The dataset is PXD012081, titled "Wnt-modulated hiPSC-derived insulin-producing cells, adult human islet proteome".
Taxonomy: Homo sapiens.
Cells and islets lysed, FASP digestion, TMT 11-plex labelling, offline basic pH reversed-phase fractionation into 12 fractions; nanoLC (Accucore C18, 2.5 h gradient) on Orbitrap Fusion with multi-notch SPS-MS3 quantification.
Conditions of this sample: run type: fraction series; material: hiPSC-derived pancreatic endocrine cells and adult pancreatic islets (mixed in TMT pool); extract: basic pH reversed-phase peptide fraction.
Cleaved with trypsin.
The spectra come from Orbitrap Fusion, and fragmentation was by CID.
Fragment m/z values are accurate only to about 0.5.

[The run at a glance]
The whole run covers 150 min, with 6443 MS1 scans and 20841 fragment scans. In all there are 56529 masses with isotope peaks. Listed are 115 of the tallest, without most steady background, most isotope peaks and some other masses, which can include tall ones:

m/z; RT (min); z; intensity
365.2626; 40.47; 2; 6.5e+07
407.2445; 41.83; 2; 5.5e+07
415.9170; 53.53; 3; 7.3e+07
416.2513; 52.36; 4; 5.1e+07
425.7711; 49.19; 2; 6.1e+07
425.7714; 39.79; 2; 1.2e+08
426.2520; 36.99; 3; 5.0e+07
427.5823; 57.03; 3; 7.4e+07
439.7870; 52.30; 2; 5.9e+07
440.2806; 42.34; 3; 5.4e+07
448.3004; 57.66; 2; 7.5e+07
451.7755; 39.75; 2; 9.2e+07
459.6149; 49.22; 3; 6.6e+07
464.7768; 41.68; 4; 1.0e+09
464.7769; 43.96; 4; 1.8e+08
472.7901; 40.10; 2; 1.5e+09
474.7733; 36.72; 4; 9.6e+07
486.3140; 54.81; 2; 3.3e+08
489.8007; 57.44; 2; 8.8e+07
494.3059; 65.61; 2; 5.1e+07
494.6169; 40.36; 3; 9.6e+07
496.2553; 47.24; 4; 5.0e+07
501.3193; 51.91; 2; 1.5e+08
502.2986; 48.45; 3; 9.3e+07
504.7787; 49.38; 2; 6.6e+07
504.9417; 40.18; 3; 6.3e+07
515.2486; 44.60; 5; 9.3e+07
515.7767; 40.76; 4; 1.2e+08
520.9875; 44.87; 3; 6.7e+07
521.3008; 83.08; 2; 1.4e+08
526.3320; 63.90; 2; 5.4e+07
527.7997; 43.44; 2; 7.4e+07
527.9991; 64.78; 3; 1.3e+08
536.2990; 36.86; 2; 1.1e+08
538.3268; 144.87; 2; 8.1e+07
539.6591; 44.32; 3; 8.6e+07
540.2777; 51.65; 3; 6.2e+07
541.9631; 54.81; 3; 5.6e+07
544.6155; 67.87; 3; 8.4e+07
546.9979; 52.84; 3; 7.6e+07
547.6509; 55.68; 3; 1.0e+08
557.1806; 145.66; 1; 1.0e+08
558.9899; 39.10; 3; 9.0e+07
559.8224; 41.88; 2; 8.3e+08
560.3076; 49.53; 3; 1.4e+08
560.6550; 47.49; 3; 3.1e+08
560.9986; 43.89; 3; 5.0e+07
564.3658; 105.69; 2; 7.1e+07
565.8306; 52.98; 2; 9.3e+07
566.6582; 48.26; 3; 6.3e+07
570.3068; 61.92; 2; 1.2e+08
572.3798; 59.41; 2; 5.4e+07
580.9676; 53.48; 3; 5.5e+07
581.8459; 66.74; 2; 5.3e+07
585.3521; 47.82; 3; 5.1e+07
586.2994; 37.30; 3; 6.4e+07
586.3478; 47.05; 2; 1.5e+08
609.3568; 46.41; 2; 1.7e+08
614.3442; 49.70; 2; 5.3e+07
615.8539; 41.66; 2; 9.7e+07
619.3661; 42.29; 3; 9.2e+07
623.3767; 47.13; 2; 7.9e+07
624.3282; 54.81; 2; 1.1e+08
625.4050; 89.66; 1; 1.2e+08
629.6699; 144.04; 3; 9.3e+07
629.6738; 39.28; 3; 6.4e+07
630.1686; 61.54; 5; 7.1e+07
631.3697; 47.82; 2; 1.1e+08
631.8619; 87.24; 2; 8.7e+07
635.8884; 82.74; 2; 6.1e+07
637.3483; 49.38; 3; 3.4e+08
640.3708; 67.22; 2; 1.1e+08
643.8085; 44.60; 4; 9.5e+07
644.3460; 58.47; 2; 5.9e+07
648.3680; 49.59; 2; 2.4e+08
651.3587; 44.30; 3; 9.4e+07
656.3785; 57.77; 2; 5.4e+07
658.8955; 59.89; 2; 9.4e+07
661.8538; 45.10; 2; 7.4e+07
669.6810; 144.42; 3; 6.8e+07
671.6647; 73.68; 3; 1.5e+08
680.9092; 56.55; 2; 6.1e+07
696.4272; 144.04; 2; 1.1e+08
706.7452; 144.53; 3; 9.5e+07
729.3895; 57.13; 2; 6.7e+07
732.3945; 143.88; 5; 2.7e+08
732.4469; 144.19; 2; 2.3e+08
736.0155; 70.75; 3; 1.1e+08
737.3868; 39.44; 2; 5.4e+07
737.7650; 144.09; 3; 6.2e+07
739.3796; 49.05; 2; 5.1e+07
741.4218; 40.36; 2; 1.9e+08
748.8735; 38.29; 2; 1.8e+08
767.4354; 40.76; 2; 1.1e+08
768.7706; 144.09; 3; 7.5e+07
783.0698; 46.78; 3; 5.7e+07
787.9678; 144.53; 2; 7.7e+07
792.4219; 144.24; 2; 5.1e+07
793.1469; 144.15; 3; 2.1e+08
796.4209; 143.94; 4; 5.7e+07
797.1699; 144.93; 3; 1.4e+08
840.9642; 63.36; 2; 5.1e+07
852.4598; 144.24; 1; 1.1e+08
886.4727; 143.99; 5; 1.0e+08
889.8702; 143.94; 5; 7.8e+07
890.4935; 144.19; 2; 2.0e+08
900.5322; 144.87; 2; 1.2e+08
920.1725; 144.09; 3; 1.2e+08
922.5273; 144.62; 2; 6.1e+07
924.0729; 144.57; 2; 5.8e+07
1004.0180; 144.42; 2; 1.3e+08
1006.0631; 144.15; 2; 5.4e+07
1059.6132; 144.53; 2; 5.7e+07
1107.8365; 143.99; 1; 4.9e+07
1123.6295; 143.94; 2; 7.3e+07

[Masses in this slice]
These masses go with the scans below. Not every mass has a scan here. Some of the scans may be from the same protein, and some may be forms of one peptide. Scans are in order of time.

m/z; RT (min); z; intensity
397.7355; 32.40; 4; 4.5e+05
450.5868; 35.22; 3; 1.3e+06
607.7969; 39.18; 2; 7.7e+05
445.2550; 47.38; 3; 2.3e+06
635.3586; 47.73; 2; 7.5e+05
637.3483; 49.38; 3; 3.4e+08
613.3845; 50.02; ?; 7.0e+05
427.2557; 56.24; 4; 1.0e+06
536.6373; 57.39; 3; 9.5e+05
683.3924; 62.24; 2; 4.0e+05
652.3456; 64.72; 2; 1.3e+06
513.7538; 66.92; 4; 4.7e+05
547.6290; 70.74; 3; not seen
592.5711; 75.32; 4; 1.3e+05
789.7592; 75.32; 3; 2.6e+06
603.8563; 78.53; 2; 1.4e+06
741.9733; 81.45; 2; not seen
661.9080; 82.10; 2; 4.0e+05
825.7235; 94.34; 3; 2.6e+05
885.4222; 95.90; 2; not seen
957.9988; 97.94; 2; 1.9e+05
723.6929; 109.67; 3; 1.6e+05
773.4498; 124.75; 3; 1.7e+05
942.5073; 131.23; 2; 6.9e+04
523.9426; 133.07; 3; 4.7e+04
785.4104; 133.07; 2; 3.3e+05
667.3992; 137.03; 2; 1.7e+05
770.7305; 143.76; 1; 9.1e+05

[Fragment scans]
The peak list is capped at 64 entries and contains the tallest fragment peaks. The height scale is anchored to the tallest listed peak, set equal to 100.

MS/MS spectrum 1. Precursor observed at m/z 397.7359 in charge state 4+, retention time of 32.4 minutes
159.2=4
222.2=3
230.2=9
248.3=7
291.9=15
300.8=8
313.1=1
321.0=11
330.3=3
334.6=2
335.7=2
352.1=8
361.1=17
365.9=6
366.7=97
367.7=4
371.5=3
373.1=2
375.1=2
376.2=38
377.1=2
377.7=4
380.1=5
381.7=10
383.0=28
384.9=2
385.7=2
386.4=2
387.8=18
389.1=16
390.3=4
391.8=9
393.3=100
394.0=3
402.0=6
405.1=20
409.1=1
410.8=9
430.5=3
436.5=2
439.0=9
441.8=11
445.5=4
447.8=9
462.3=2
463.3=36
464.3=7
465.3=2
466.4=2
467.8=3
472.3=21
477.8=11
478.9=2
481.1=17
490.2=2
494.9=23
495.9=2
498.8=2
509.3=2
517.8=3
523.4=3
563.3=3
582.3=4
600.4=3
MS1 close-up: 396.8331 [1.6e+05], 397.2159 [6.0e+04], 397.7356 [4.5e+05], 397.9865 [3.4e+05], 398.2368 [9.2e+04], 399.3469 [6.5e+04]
Candidate sequences: no peptide assigned

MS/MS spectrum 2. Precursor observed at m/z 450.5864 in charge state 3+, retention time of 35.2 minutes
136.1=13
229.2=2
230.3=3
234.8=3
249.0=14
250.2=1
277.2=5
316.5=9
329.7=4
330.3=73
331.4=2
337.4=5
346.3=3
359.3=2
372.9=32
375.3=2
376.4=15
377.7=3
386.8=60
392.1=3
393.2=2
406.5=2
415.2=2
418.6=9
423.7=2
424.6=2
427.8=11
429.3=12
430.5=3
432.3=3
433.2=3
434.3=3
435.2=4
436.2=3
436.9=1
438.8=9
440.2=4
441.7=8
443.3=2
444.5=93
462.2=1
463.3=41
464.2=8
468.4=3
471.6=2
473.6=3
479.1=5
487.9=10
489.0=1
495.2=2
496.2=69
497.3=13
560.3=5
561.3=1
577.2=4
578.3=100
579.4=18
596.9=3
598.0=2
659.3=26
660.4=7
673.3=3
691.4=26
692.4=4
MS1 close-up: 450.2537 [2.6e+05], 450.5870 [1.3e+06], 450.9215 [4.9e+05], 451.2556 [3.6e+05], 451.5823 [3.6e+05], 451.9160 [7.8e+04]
Candidate sequences:
- [TMT6plex]-EHYLDSK[TMT6plex] 0.99
Source protein: Conserved oligomeric Golgi complex subunit 3 (COG3, Q96JB2)
Peak labels: y3 = 578.3, b3++ = 330.3, b2 or y6++ = 496.2, b4++ = 386.8, y2 = 463.3, b3 = 659.3, y4 = 691.4, y3 M+1 = 579.4, y1 = 376.4, b2++ = 249.0, immonium Y = 136.1, y5++ = 427.8, b6++ = 487.9, y2 M+1 = 464.2, b3 M+1 = 660.4, y3-H2O = 560.3, y4 M+1 = 692.4, y4++ = 346.3, y3-H2O M+1 = 561.3

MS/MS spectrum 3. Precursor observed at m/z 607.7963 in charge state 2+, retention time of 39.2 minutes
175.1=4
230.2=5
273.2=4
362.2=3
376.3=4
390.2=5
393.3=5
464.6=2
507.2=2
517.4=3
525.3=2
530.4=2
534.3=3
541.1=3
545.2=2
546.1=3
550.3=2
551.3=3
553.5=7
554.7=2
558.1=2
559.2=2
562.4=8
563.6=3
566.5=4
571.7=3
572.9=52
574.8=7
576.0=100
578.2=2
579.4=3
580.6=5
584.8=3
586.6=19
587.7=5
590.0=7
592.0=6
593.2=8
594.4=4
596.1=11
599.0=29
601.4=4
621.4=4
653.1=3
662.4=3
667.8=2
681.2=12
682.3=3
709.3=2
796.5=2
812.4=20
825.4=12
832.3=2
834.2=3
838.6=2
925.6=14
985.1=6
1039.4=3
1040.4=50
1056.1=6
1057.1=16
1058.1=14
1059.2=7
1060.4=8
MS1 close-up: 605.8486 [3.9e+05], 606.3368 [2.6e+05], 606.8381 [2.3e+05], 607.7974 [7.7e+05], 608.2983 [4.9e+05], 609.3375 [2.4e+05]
Candidate sequences:
- [TMT6plex]-C[Carbamidomethyl]YQMIDR 0.99
Source protein: Protein prune homolog 2 (PRUNE2, Q8WUY3) (or a close relative)
Peak labels: b6 = 1040.4, parent-H2O++ = 599.0, b4 = 812.4, b5 = 925.6, y6 = 825.4, b3 = 681.2, b2 = 553.5, b1 = 390.2, y1 = 175.1, y2-NH3 = 273.2, a1 = 362.2, y4 = 534.3, y5 = 662.4, b3 M+1 = 682.3, a2 = 525.3

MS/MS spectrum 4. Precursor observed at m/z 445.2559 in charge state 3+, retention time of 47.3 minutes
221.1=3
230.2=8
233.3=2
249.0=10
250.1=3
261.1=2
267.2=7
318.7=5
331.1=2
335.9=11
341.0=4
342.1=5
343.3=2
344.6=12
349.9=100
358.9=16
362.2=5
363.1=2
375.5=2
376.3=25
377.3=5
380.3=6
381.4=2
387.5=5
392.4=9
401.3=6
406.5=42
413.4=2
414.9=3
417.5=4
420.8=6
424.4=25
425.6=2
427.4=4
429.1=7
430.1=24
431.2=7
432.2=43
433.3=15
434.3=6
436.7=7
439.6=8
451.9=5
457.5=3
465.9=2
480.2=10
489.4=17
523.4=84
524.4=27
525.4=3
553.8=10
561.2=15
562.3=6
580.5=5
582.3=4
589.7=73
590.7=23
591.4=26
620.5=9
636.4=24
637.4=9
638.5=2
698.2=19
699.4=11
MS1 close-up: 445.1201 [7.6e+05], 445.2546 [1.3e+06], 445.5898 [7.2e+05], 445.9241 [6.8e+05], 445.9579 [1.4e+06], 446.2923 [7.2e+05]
Candidate sequences:
- [TMT6plex]-SDEHIFK[TMT6plex] 0.95
Source protein: Protein C-mannosyl-transferase DPY19L3 (DPY19L3, Q6ZPD9)
Peak labels: b4++ = 349.9, y2 = 523.4, b2 = 432.2, b5++ = 406.5, y2 M+1 = 524.4, y1 = 376.3, y3 = 636.4, b4 = 698.2, b3 = 561.2, b2 M+1 = 433.3, b4 M+1 = 699.4, b6++ = 480.2, y3 M+1 = 637.4, parent-H2O+++ = 439.6, b3 M+1 = 562.3, y1 M+1 = 377.3, y5++ = 451.9

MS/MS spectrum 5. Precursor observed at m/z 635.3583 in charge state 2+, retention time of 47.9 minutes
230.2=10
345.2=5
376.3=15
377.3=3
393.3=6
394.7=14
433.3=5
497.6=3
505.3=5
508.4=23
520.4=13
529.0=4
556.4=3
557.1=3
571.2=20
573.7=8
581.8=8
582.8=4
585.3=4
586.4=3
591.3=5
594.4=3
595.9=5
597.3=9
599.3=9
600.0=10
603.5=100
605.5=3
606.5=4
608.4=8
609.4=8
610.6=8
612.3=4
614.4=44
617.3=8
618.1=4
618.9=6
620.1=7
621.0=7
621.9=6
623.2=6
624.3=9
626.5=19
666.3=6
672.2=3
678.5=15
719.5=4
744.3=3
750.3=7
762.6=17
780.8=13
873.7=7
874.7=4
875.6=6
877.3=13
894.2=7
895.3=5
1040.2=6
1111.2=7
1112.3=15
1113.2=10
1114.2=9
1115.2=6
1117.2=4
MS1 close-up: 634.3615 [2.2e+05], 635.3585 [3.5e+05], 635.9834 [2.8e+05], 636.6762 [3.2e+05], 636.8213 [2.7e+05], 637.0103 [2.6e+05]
Candidate sequences:
- [TMT6plex]-YDEISGK[TMT6plex] 0.90
- [TMT6plex]-YDTPTSK[TMT6plex] 0.05
Source protein: Teneurin-2 (TENM2, Q9NT68)
Peak labels, taking the likeliest candidate: b2 = 508.4, parent-H2O++ = 626.5, y5 = 762.6, y1 = 376.3, y6 = 877.3, y3 = 520.4, b4 = 750.3, b1 = 393.3, y2 = 433.3, y1 M+1 = 377.3

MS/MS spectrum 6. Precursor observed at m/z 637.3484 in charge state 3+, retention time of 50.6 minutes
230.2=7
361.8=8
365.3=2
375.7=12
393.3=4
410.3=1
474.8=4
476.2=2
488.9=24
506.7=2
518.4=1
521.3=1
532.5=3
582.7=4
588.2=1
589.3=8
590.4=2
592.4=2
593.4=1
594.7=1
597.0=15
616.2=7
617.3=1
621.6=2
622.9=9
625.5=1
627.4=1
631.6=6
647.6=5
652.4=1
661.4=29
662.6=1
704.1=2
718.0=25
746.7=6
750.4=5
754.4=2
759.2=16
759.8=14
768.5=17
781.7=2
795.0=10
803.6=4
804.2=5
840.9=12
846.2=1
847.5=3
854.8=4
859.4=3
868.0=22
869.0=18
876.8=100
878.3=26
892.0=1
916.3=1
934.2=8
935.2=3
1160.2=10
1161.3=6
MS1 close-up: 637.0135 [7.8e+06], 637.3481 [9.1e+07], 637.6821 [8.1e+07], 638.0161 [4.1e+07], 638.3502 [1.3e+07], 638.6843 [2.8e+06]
Candidate sequences:
- [TMT6plex]-YK[TMT6plex]PESEELTAER 0.99
Source protein: Protein disulfide-isomerase (P4HB, P07237)
Peak labels: b7++ = 661.4, y6 or b8++ = 718.0, b4++ = 488.9, b9++ = 768.5, y11++ or b9-H2O++ = 759.2, b6++ = 597.0, b2++ = 375.7, y10 = 1160.2, y5 = 589.3, y8 = 934.2, y10 M+1 = 1161.3, y8 M+1 = 935.2, b11-H2O++ = 859.4, b3 = 847.5, y4 = 476.2, y5 M+1 = 590.4

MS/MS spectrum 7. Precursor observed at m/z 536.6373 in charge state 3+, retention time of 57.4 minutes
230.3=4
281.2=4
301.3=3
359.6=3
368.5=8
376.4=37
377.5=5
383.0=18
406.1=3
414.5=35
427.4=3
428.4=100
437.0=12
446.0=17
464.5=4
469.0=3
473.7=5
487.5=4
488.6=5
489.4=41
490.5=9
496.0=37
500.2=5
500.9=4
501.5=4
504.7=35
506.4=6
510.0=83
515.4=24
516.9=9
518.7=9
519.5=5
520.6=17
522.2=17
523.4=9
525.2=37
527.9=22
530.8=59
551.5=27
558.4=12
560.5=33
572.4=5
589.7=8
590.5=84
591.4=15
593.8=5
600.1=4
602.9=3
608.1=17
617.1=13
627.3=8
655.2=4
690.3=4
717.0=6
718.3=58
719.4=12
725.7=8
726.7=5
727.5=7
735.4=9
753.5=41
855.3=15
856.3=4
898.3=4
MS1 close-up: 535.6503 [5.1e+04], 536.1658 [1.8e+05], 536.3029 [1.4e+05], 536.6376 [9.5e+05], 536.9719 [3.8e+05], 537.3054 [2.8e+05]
Candidate sequences:
- [TMT6plex]-QSLC[Carbamidomethyl]HYTLK[TMT6plex] 0.99
Source protein: Protein O-glucosyltransferase 2 (POGLUT2, Q6UW63)
Peak labels: b5++ = 428.4, y3 = 590.5, b6++ = 510.0, parent-H2O+++ = 530.8, b4 = 718.3, y2 = 489.4, y4 = 753.5, y1 = 376.4, b7++ = 560.5, b7-H2O++ = 551.5, b8-H2O++ = 608.1, y5++ = 446.0, y3 M+1 = 591.4, b8++ or y8-H2O++ = 617.1, y5-H2O++ = 437.0, b4 M+1 = 719.4, b3 = 558.4, y2 M+1 = 490.5, y6-H2O++ = 516.9, y4-H2O++ = 368.5, y3-H2O = 572.4

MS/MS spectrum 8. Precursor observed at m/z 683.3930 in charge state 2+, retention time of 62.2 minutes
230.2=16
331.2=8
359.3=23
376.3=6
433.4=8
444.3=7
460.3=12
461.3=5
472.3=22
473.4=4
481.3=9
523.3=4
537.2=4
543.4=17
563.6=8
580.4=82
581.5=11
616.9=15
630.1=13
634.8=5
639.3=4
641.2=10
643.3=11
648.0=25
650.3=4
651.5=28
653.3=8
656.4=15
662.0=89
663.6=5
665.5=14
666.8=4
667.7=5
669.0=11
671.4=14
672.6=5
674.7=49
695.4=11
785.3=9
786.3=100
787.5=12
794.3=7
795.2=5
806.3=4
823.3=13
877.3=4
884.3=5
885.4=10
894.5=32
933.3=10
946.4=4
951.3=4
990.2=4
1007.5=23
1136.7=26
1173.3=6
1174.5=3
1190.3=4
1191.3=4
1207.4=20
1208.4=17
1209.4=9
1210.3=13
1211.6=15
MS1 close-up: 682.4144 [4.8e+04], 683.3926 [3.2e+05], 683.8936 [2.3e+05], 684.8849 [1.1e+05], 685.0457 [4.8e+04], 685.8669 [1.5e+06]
Candidate sequences:
- [TMT6plex]-ELGEGAFGK[TMT6plex] 0.95
Source protein: BDNF/NT-3 growth factors receptor (NTRK2, Q16620) (or a close relative)
Peak labels: b6 = 786.3, y3 = 580.4, parent-H2O++ = 674.7, y7 = 894.5, y4 = 651.5, b1 = 359.3, y8 = 1007.5, b2 = 472.3, y3 M+1 = 581.5, b7 = 933.3, y2 = 433.4, a1 = 331.2, a2 = 444.3, y1 = 376.3, b2 M+1 = 473.4

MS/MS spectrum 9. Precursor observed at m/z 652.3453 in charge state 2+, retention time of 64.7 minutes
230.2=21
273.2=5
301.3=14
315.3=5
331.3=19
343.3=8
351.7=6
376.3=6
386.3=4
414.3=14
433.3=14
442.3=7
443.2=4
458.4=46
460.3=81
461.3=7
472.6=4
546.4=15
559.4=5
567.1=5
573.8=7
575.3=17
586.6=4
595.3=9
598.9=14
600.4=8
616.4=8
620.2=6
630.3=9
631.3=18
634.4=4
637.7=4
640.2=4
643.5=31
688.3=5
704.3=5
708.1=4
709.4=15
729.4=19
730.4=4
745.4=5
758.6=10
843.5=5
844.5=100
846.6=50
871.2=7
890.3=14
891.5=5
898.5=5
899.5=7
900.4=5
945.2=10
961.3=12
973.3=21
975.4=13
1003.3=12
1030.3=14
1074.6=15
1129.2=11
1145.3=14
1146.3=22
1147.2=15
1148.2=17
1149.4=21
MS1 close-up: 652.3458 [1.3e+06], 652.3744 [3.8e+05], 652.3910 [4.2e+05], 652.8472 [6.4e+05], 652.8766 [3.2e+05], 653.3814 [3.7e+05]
Candidate sequences:
- [TMT6plex]-ALWEDEGVR 0.99
Source protein: Guanine nucleotide-binding protein G(s) subunit alpha isoforms short (GNAS, P63092)
Peak labels: b5 = 844.5, y4 = 460.3, parent-H2O++ = 643.5, y3 = 331.3, b4 = 729.4, y5 = 575.3, y7 = 890.3, b1 = 301.3, b2 = 414.3, b3 = 600.4, y4 M+1 = 461.3, y4-H2O = 442.3, y6 = 704.3, a1 = 273.2, b4 M+1 = 730.4, a2 = 386.3

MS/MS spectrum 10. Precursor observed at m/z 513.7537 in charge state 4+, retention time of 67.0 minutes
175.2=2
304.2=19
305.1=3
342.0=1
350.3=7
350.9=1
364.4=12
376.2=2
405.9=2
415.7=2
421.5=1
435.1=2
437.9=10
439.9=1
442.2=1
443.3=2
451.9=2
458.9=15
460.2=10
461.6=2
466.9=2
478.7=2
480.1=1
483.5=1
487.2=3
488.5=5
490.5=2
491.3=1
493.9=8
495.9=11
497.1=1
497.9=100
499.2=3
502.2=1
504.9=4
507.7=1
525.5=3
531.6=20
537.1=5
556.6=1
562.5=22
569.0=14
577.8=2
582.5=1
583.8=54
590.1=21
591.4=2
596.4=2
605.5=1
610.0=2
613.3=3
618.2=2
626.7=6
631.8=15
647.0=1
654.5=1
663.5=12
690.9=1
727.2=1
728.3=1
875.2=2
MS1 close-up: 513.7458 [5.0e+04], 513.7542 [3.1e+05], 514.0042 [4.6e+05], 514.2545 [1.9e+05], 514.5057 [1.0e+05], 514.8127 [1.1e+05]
Candidate sequences:
- [TMT6plex]-VNFHM[Oxidation]FDVGGQRDER 0.98
Source protein: Guanine nucleotide-binding protein G(s) subunit alpha isoforms short (GNAS, P63092) (or a close relative)
Peak labels: b13+++ = 583.8, a3 = 562.5, y10++ or b3 = 590.1, y13-H2O+++ or y13-NH3+++ = 531.6, y2 = 304.2, y8++ = 458.9, b7++ = 569.0, b4++ = 364.4, y11++ = 663.5, b5++ = 437.9, y12+++ = 488.5, b13++ = 875.2, y1 = 175.2, b8++ = 618.2, b2 = 443.3

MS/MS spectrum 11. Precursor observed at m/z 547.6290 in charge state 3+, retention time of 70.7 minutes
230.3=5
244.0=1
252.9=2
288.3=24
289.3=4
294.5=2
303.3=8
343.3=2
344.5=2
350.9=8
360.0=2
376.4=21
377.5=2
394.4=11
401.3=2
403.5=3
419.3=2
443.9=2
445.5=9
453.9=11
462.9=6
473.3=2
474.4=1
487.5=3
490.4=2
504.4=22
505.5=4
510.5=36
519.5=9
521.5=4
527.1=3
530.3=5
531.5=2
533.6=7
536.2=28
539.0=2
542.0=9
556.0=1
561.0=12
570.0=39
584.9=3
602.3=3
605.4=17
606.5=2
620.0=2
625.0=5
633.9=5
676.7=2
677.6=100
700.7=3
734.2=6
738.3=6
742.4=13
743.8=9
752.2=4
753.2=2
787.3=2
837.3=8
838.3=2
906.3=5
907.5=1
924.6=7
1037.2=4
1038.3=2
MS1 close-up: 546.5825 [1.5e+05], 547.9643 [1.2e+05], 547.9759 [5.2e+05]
Candidate sequences:
- [TMT6plex]-GSQTMTSSGAQK[TMT6plex] 0.95
Source protein: Protein piccolo (PCLO, Q9Y6V0)
Peak labels: y11++ = 677.6, y3++ = 288.3, y2 = 504.4, y1 = 376.4, y7-H2O++ = 445.5, parent-H2O+++ = 542.0, y1 M+1 = 377.5

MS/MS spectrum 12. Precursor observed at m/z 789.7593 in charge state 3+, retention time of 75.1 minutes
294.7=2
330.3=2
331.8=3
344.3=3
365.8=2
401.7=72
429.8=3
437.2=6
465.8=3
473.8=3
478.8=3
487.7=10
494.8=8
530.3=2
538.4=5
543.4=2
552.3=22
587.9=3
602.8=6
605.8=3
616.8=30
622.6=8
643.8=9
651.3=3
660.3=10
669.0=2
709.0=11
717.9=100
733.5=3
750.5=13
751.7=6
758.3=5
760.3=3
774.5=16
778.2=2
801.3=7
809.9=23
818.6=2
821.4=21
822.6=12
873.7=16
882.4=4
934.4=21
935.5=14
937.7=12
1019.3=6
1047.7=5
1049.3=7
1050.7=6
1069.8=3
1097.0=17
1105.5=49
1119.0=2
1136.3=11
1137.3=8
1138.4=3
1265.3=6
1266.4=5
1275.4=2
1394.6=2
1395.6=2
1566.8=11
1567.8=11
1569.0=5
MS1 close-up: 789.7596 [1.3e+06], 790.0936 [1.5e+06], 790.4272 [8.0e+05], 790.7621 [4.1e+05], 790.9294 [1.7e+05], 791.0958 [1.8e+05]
Candidate sequences:
- [TMT6plex]-K[TMT6plex]VDATEESDLAQQYGVR 0.99
Source protein: Protein disulfide-isomerase (P4HB, P07237)
Peak labels: b3++ = 401.7, b7++ = 616.8, b11++ = 809.9, b6++ = 552.3, y7 = 821.4, y8 = 934.4, b16++ = 1097.0, b12++ = 873.7, y8 M+1 = 935.5, y6 = 750.5, b13++ = 937.7, y7 M+1 = 822.6, y14 M+1 = 1567.8, y14 = 1566.8, b8++ = 660.3, b5++ = 487.7, y5 = 622.6, b14++ = 1019.3, b15++ = 1047.7, y6-NH3 = 733.5, y12 M+1 = 1395.6, y12 = 1394.6

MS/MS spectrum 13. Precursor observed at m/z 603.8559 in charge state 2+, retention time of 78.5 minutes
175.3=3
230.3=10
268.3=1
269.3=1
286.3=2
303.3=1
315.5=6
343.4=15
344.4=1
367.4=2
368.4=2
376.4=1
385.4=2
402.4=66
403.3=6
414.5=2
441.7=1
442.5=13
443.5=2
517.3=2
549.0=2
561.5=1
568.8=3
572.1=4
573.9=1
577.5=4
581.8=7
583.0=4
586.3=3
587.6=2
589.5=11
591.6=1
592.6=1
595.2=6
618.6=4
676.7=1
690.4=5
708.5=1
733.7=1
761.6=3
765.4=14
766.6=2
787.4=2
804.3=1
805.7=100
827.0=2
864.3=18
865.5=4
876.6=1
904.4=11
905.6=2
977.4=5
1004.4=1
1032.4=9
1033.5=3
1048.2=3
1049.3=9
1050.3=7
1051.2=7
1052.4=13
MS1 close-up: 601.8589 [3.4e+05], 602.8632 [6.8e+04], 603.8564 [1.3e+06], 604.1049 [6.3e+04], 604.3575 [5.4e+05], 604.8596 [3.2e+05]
Candidate sequences:
- [TMT6plex]-LVFTDVQR 0.99
Source protein: Hepatocyte nuclear factor 6 (ONECUT1, Q9UBC0)
Peak labels: b5 = 805.7, y3 = 402.4, y7 = 864.3, b1 = 343.4, y6 = 765.4, b2 = 442.5, b3 = 589.5, parent-H2O++ = 595.2, y3 M+1 = 403.3, a1 = 315.5, b4 = 690.4, y7 M+1 = 865.5, y5 = 618.6, y1 = 175.3, a2 = 414.5, y6 M+1 = 766.6, y2-NH3 = 286.3, b2 M+1 = 443.5

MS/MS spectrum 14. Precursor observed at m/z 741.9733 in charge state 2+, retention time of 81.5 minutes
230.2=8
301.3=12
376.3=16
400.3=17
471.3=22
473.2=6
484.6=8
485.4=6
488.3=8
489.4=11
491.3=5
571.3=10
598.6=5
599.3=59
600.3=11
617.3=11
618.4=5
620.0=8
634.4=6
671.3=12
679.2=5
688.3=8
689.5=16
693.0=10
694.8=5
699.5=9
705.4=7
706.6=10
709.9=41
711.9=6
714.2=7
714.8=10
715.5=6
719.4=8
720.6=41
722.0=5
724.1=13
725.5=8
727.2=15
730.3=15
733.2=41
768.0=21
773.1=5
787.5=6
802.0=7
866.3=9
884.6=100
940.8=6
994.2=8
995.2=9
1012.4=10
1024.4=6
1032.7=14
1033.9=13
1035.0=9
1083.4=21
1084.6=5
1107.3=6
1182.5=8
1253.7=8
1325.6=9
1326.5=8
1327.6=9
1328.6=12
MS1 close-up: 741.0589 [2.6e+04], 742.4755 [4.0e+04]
Candidate sequences:
- [TMT6plex]-AVAQPGLQLK[TMT6plex] 0.99
Source protein: Thrombospondin-3 (THBS3, P49746)
Peak labels: y6 = 884.6, b4 = 599.3, parent-H2O++ = 733.2, b3 = 471.3, b2 = 400.3, y1 = 376.3, b1 = 301.3, b4 M+1 = 600.3, y3 = 617.3, y2 = 489.4, a4 = 571.3, a6 = 725.5, y5 = 787.5, y3 M+1 = 618.4

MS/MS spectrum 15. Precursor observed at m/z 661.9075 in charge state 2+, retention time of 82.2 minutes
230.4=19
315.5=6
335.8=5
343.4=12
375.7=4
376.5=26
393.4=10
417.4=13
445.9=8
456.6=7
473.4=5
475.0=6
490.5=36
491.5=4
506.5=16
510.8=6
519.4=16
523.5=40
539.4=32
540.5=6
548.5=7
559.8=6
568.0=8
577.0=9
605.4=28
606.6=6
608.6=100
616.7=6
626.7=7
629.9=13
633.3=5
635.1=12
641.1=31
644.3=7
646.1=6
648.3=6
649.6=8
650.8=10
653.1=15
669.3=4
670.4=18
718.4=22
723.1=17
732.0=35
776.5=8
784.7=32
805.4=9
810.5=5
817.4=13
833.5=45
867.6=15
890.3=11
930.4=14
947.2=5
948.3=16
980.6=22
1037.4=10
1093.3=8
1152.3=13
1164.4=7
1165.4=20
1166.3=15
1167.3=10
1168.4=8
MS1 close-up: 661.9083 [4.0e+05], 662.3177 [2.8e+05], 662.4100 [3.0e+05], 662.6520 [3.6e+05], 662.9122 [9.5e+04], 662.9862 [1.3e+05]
Candidate sequences:
- [TMT6plex]-YLVIDNK[TMT6plex] 0.99
Source protein: Serine-protein kinase ATM (ATM, Q13315)
Peak labels: b5 = 833.5, y2 = 490.5, y3 or b3 = 605.4, y1 = 376.5, y4 or b4 = 718.4, b2 = 506.5, parent-H2O++ = 653.1, y5 = 817.4, b1 = 393.4, y2-NH3 = 473.4, y2 M+1 = 491.5

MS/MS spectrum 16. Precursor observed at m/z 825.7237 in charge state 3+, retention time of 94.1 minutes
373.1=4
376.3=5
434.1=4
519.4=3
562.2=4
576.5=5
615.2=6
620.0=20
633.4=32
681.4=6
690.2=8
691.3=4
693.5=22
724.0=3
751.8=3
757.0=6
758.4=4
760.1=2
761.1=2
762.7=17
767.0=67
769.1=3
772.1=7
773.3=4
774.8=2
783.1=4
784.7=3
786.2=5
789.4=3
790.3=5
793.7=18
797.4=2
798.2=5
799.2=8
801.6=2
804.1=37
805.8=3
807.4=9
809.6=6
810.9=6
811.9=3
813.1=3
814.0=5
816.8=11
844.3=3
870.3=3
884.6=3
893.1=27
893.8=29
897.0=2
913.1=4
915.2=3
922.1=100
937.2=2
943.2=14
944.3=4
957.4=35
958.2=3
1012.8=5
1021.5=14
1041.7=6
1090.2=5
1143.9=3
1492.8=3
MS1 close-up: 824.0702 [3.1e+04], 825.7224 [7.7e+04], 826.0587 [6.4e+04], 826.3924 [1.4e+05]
Candidate sequences:
- [Acetyl]-M[Oxidation]DEQAGPGVFFSNNHPGAGGAK[TMT6plex] 0.99
Source protein: Striatin (STRN, O43815)
Peak labels: y17++ = 922.1, y13++ = 767.0, y18++ = 957.4, b5 = 633.4, b16++ or y16++ = 893.8, y12++ = 693.5, y11++ = 620.0, y21+++ = 762.7, b9 = 943.2, y19++ = 1021.5, y14++ = 816.8, y14-H2O++ = 807.4, b6 = 690.2, y1 = 376.3, b6 M+1 = 691.3, b3 = 434.1, b4 = 562.2, b9 M+1 = 944.3, b8 = 844.3, y9++ = 519.4

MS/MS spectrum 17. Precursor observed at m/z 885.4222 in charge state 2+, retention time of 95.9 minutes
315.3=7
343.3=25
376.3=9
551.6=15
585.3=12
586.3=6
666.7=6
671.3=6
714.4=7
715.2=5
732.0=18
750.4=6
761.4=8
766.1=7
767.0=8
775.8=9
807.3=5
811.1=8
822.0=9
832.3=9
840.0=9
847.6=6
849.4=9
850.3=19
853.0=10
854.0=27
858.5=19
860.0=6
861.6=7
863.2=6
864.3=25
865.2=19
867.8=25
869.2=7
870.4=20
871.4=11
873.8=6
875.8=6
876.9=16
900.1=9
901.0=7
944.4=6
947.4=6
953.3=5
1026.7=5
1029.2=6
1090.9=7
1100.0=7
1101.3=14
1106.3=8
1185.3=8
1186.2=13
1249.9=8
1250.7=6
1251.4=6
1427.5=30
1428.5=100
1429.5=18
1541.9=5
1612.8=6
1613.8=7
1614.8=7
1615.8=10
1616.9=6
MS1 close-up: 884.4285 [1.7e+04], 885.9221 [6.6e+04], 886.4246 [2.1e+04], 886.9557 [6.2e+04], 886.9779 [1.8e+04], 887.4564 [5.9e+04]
Candidate sequences:
- [TMT6plex]-LPTEAEWEYSC[Carbamidomethyl]R 0.90
Source protein: Formylglycine-generating enzyme (SUMF1, Q8NBK3)
Peak labels: y11 = 1427.5, b1 = 343.3, b6 = 870.4, y4 = 585.3, b6 M+1 = 871.4, y6 = 900.1, a1 = 315.3, y4 M+1 = 586.3, y7 = 1029.2

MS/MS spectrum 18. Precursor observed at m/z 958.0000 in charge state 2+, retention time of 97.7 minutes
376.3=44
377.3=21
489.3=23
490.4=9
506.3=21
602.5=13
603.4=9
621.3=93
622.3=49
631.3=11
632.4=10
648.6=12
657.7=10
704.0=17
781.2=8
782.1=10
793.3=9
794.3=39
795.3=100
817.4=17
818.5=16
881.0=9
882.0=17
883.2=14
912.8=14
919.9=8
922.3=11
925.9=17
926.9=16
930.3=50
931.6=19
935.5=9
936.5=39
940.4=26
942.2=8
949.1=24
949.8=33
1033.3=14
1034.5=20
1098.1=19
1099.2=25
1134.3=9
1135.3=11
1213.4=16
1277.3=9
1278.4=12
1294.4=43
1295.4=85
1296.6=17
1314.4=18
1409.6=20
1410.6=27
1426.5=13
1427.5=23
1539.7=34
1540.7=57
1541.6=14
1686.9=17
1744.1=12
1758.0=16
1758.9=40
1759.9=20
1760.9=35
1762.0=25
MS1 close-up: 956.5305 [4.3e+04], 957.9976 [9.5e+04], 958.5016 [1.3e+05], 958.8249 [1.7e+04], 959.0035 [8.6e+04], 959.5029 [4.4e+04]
Candidate sequences:
- [TMT6plex]-FEDC[Carbamidomethyl]TSENTLIK[TMT6plex] 0.99
Source protein: Pre-mRNA-splicing factor ATP-dependent RNA helicase PRP16 (DHX38, Q92620)
Peak labels: b3 = 621.3, b9-H2O = 1295.4, b3 M+1 = 622.3, y1 = 376.3, b11 = 1539.7, parent-H2O++ = 949.1, y2 = 489.3, b2 = 506.3, b10-NH3 or y10 = 1409.6, y5 = 817.4, b9-H2O M+1 = 1296.6, y3 = 602.5, b10 = 1426.5, y2 M+1 = 490.4, b4 = 781.2

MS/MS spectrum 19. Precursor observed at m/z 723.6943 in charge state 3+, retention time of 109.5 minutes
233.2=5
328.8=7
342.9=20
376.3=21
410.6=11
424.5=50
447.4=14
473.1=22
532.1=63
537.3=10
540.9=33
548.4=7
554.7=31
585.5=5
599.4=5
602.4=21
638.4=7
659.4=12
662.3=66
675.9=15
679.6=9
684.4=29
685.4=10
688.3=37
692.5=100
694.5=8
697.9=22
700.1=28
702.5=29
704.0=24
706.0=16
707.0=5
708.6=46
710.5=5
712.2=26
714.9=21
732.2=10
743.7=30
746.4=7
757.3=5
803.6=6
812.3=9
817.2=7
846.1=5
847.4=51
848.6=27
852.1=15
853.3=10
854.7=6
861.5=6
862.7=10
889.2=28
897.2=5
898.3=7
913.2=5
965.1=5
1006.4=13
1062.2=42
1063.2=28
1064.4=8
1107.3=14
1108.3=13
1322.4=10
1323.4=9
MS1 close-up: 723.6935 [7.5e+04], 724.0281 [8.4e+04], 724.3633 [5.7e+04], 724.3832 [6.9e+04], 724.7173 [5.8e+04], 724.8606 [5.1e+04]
Candidate sequences:
- [TMT6plex]-GHLFYPYPIC[Carbamidomethyl]TETADR 0.99
Source protein: Suppressor of tumorigenicity 7 protein (ST7, Q9NRC1)
Peak labels: y6 = 692.5, y9++ = 532.1, b5 = 847.4, b5++ = 424.5, y9 = 1062.2, b7++ = 554.7, y12++ = 743.7, b4 = 684.4, y9 M+1 = 1063.2, b6++ = 473.1, b4++ = 342.9, y7 = 852.1, b9++ = 659.4, y11 = 1322.4, b4 M+1 = 685.4, b3 = 537.3, y7 M+1 = 853.3, y11 M+1 = 1323.4, y13++ = 817.2, b12++ = 854.7

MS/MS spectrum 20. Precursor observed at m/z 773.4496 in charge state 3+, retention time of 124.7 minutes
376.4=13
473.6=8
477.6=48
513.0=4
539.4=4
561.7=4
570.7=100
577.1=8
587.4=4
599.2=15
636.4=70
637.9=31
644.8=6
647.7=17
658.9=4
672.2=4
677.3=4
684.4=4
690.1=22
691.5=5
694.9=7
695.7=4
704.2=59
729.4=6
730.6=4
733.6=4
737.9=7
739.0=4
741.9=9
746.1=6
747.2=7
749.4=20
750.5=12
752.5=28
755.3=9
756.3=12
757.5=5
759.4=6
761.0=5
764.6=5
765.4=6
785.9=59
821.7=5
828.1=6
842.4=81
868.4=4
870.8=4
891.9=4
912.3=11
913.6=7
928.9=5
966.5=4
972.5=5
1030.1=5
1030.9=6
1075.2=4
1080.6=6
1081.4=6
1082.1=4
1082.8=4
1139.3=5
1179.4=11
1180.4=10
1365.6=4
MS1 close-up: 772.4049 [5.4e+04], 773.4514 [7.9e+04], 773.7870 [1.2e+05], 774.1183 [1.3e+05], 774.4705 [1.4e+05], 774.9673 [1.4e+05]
Candidate sequences:
- [TMT6plex]-K[TMT6plex]GPPDADGPLYLPYK[TMT6plex] 0.99
Source protein: a variant or close relative of Ribosome-binding protein 1 (RRBP1, Q9P2E9)
Peak labels: b7++ = 570.7, b12++ = 842.4, y3 = 636.4, b11++ = 785.9, b10++ = 704.2, b5++ = 477.6, y4 = 749.4, b9++ or y9++ = 647.7, b8++ = 599.2, y1 = 376.4, y4 M+1 = 750.5, y5 = 912.3, y2 = 539.4, b1 = 587.4, y10 = 1365.6

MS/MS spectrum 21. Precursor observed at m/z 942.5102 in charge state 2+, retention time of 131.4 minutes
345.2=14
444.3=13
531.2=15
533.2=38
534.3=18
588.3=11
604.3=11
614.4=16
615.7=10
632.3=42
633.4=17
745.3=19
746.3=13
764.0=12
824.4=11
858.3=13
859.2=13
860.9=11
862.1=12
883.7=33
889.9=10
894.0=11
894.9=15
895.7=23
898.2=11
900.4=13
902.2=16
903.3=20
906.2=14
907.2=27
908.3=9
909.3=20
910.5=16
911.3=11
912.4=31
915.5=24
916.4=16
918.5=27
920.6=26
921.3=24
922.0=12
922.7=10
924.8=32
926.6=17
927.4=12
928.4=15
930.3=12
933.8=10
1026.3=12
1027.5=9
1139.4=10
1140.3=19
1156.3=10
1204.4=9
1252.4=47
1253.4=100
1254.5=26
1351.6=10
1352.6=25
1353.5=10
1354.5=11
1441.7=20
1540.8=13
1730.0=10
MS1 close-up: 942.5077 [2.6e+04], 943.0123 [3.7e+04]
Candidate sequences:
- [TMT6plex]-DVSTPPTVLPDNFPR 0.99
Source protein: Insulin-like growth factor 2 (IGF2, P01344)
Peak labels: y11 = 1252.4, b4 = 632.3, y4 = 533.2, y6 = 745.3, y4 M+1 = 534.3, b4 M+1 = 633.4, b4-H2O = 614.4, b3 = 531.2, b1 = 345.2, y7 = 858.3, b2 = 444.3, a4 = 604.3, b11 = 1351.6, parent-H2O++ = 933.8

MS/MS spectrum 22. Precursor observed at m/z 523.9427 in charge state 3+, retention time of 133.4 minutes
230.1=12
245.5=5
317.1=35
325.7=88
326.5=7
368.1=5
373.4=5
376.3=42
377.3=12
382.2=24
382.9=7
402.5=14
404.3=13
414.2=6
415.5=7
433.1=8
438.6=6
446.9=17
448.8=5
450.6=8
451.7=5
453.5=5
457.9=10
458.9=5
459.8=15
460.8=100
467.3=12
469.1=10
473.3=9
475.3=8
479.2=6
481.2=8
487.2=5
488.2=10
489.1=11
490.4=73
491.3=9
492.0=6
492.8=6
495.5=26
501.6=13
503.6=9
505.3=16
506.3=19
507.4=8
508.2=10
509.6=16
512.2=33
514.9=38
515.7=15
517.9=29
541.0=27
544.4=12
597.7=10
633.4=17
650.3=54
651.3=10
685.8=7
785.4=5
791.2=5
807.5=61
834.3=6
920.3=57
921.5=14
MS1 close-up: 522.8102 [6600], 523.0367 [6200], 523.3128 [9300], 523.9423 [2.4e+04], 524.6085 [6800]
Candidate sequences:
- [TMT6plex]-FEDWLC[Carbamidomethyl]NK[TMT6plex] 0.99
Source protein: RNA-binding protein 5 (RBM5, P52756)
Peak labels: b5++ = 460.8, y3++ = 325.7, y2 = 490.4, b4 = 807.5, y3 = 650.3, y1 = 376.3, parent-H2O+++ = 517.9, b6++ = 541.0, y4++ = 382.2, b2 = 506.3, y3-NH3 = 633.4, b4++ = 404.3, b7++ or y7++ = 597.7, y3 M+1 = 651.3, b2-H2O = 488.2, y2-NH3 = 473.3, y2 M+1 = 491.3, b2 M+1 = 507.4, y5++ = 475.3

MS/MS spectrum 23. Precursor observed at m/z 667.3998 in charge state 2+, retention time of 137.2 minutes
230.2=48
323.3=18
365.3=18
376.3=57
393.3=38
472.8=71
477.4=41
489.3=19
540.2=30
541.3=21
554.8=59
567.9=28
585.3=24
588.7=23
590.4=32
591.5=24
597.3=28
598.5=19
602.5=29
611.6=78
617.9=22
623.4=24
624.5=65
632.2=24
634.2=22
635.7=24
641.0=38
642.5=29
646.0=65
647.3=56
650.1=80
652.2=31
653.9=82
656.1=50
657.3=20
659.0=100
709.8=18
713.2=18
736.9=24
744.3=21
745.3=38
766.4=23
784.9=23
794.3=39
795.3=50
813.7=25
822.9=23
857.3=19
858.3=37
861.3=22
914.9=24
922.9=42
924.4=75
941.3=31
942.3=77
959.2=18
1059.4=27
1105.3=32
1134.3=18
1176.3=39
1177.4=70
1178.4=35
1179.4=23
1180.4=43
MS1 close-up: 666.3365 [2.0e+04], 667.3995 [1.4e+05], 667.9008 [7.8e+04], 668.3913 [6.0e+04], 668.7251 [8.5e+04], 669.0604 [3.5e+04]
Candidate sequences:
- [TMT6plex]-YFGFITK[TMT6plex] 0.99
Source protein: C-Jun-amino-terminal kinase-interacting protein 1 (MAPK8IP1, Q9UQF2) (or a close relative)
Peak labels: y1 = 376.3, y2 = 477.4, y5 = 794.3, b1 = 393.3, y3 = 590.4, y6 = 941.3, b2 = 540.2, b3 = 597.3, b4 = 744.3, a1 = 365.3

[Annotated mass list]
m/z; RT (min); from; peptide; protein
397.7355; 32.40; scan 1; unknown; -
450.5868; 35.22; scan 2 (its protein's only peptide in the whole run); [TMT6plex]-EHYLDSK[TMT6plex]; COG3 (rests on one peptide)
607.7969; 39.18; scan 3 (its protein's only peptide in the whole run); [TMT6plex]-C[Carbamidomethyl]YQMIDR; PRUNE2 (or a close relative) (rests on one peptide)
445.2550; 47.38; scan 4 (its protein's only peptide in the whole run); [TMT6plex]-SDEHIFK[TMT6plex]; DPY19L3 (rests on one peptide)
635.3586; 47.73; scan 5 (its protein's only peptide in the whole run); [TMT6plex]-YDEISGK[TMT6plex]; TENM2 (rests on one peptide)
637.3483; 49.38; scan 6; [TMT6plex]-YK[TMT6plex]PESEELTAER; P4HB
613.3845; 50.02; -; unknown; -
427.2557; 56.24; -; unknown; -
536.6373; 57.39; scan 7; [TMT6plex]-QSLC[Carbamidomethyl]HYTLK[TMT6plex]; POGLUT2
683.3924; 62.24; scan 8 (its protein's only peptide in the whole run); [TMT6plex]-ELGEGAFGK[TMT6plex]; NTRK2 (or a close relative) (rests on one peptide)
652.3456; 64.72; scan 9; [TMT6plex]-ALWEDEGVR; GNAS
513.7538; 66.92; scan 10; [TMT6plex]-VNFHM[Oxidation]FDVGGQRDER; GNAS (or a close relative)
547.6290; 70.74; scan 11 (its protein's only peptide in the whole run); [TMT6plex]-GSQTMTSSGAQK[TMT6plex]; PCLO (rests on one peptide)
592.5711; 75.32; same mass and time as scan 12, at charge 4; [TMT6plex]-K[TMT6plex]VDATEESDLAQQYGVR; P4HB
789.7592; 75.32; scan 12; [TMT6plex]-K[TMT6plex]VDATEESDLAQQYGVR; P4HB
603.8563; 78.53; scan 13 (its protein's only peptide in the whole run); [TMT6plex]-LVFTDVQR; ONECUT1 (rests on one peptide)
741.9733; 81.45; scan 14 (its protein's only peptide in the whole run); [TMT6plex]-AVAQPGLQLK[TMT6plex]; THBS3 (rests on one peptide)
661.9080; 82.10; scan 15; [TMT6plex]-YLVIDNK[TMT6plex]; ATM
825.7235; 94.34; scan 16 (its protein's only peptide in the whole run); [Acetyl]-M[Oxidation]DEQAGPGVFFSNNHPGAGGAK[TMT6plex]; STRN (rests on one peptide)
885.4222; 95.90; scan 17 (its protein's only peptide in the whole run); [TMT6plex]-LPTEAEWEYSC[Carbamidomethyl]R; SUMF1 (rests on one peptide)
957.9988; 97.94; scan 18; [TMT6plex]-FEDC[Carbamidomethyl]TSENTLIK[TMT6plex]; DHX38
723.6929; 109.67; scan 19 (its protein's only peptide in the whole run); [TMT6plex]-GHLFYPYPIC[Carbamidomethyl]TETADR; ST7 (rests on one peptide)
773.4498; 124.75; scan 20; [TMT6plex]-K[TMT6plex]GPPDADGPLYLPYK[TMT6plex]; a variant or close relative of RRBP1
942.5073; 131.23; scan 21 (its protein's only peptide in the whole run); [TMT6plex]-DVSTPPTVLPDNFPR; IGF2 (rests on one peptide)
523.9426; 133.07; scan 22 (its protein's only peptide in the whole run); [TMT6plex]-FEDWLC[Carbamidomethyl]NK[TMT6plex]; RBM5 (rests on one peptide)
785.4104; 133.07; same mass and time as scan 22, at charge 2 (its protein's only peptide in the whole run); [TMT6plex]-FEDWLC[Carbamidomethyl]NK[TMT6plex]; RBM5 (rests on one peptide)
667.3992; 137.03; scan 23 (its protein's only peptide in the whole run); [TMT6plex]-YFGFITK[TMT6plex]; MAPK8IP1 (or a close relative) (rests on one peptide)
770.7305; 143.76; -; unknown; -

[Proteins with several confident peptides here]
- Scans 6 and 12: 2 peptides of Protein disulfide-isomerase (P4HB, P07237). These scans cover residues 81-97 and 327-338 of its 508 residues.
- Scans 9 and 10: 2 peptides of Guanine nucleotide-binding protein G(s) subunit alpha isoforms short (GNAS, P63092). These scans cover residues 152-160 and 217-231 of its 394 residues. 1 of the peptides could also come from a close relative.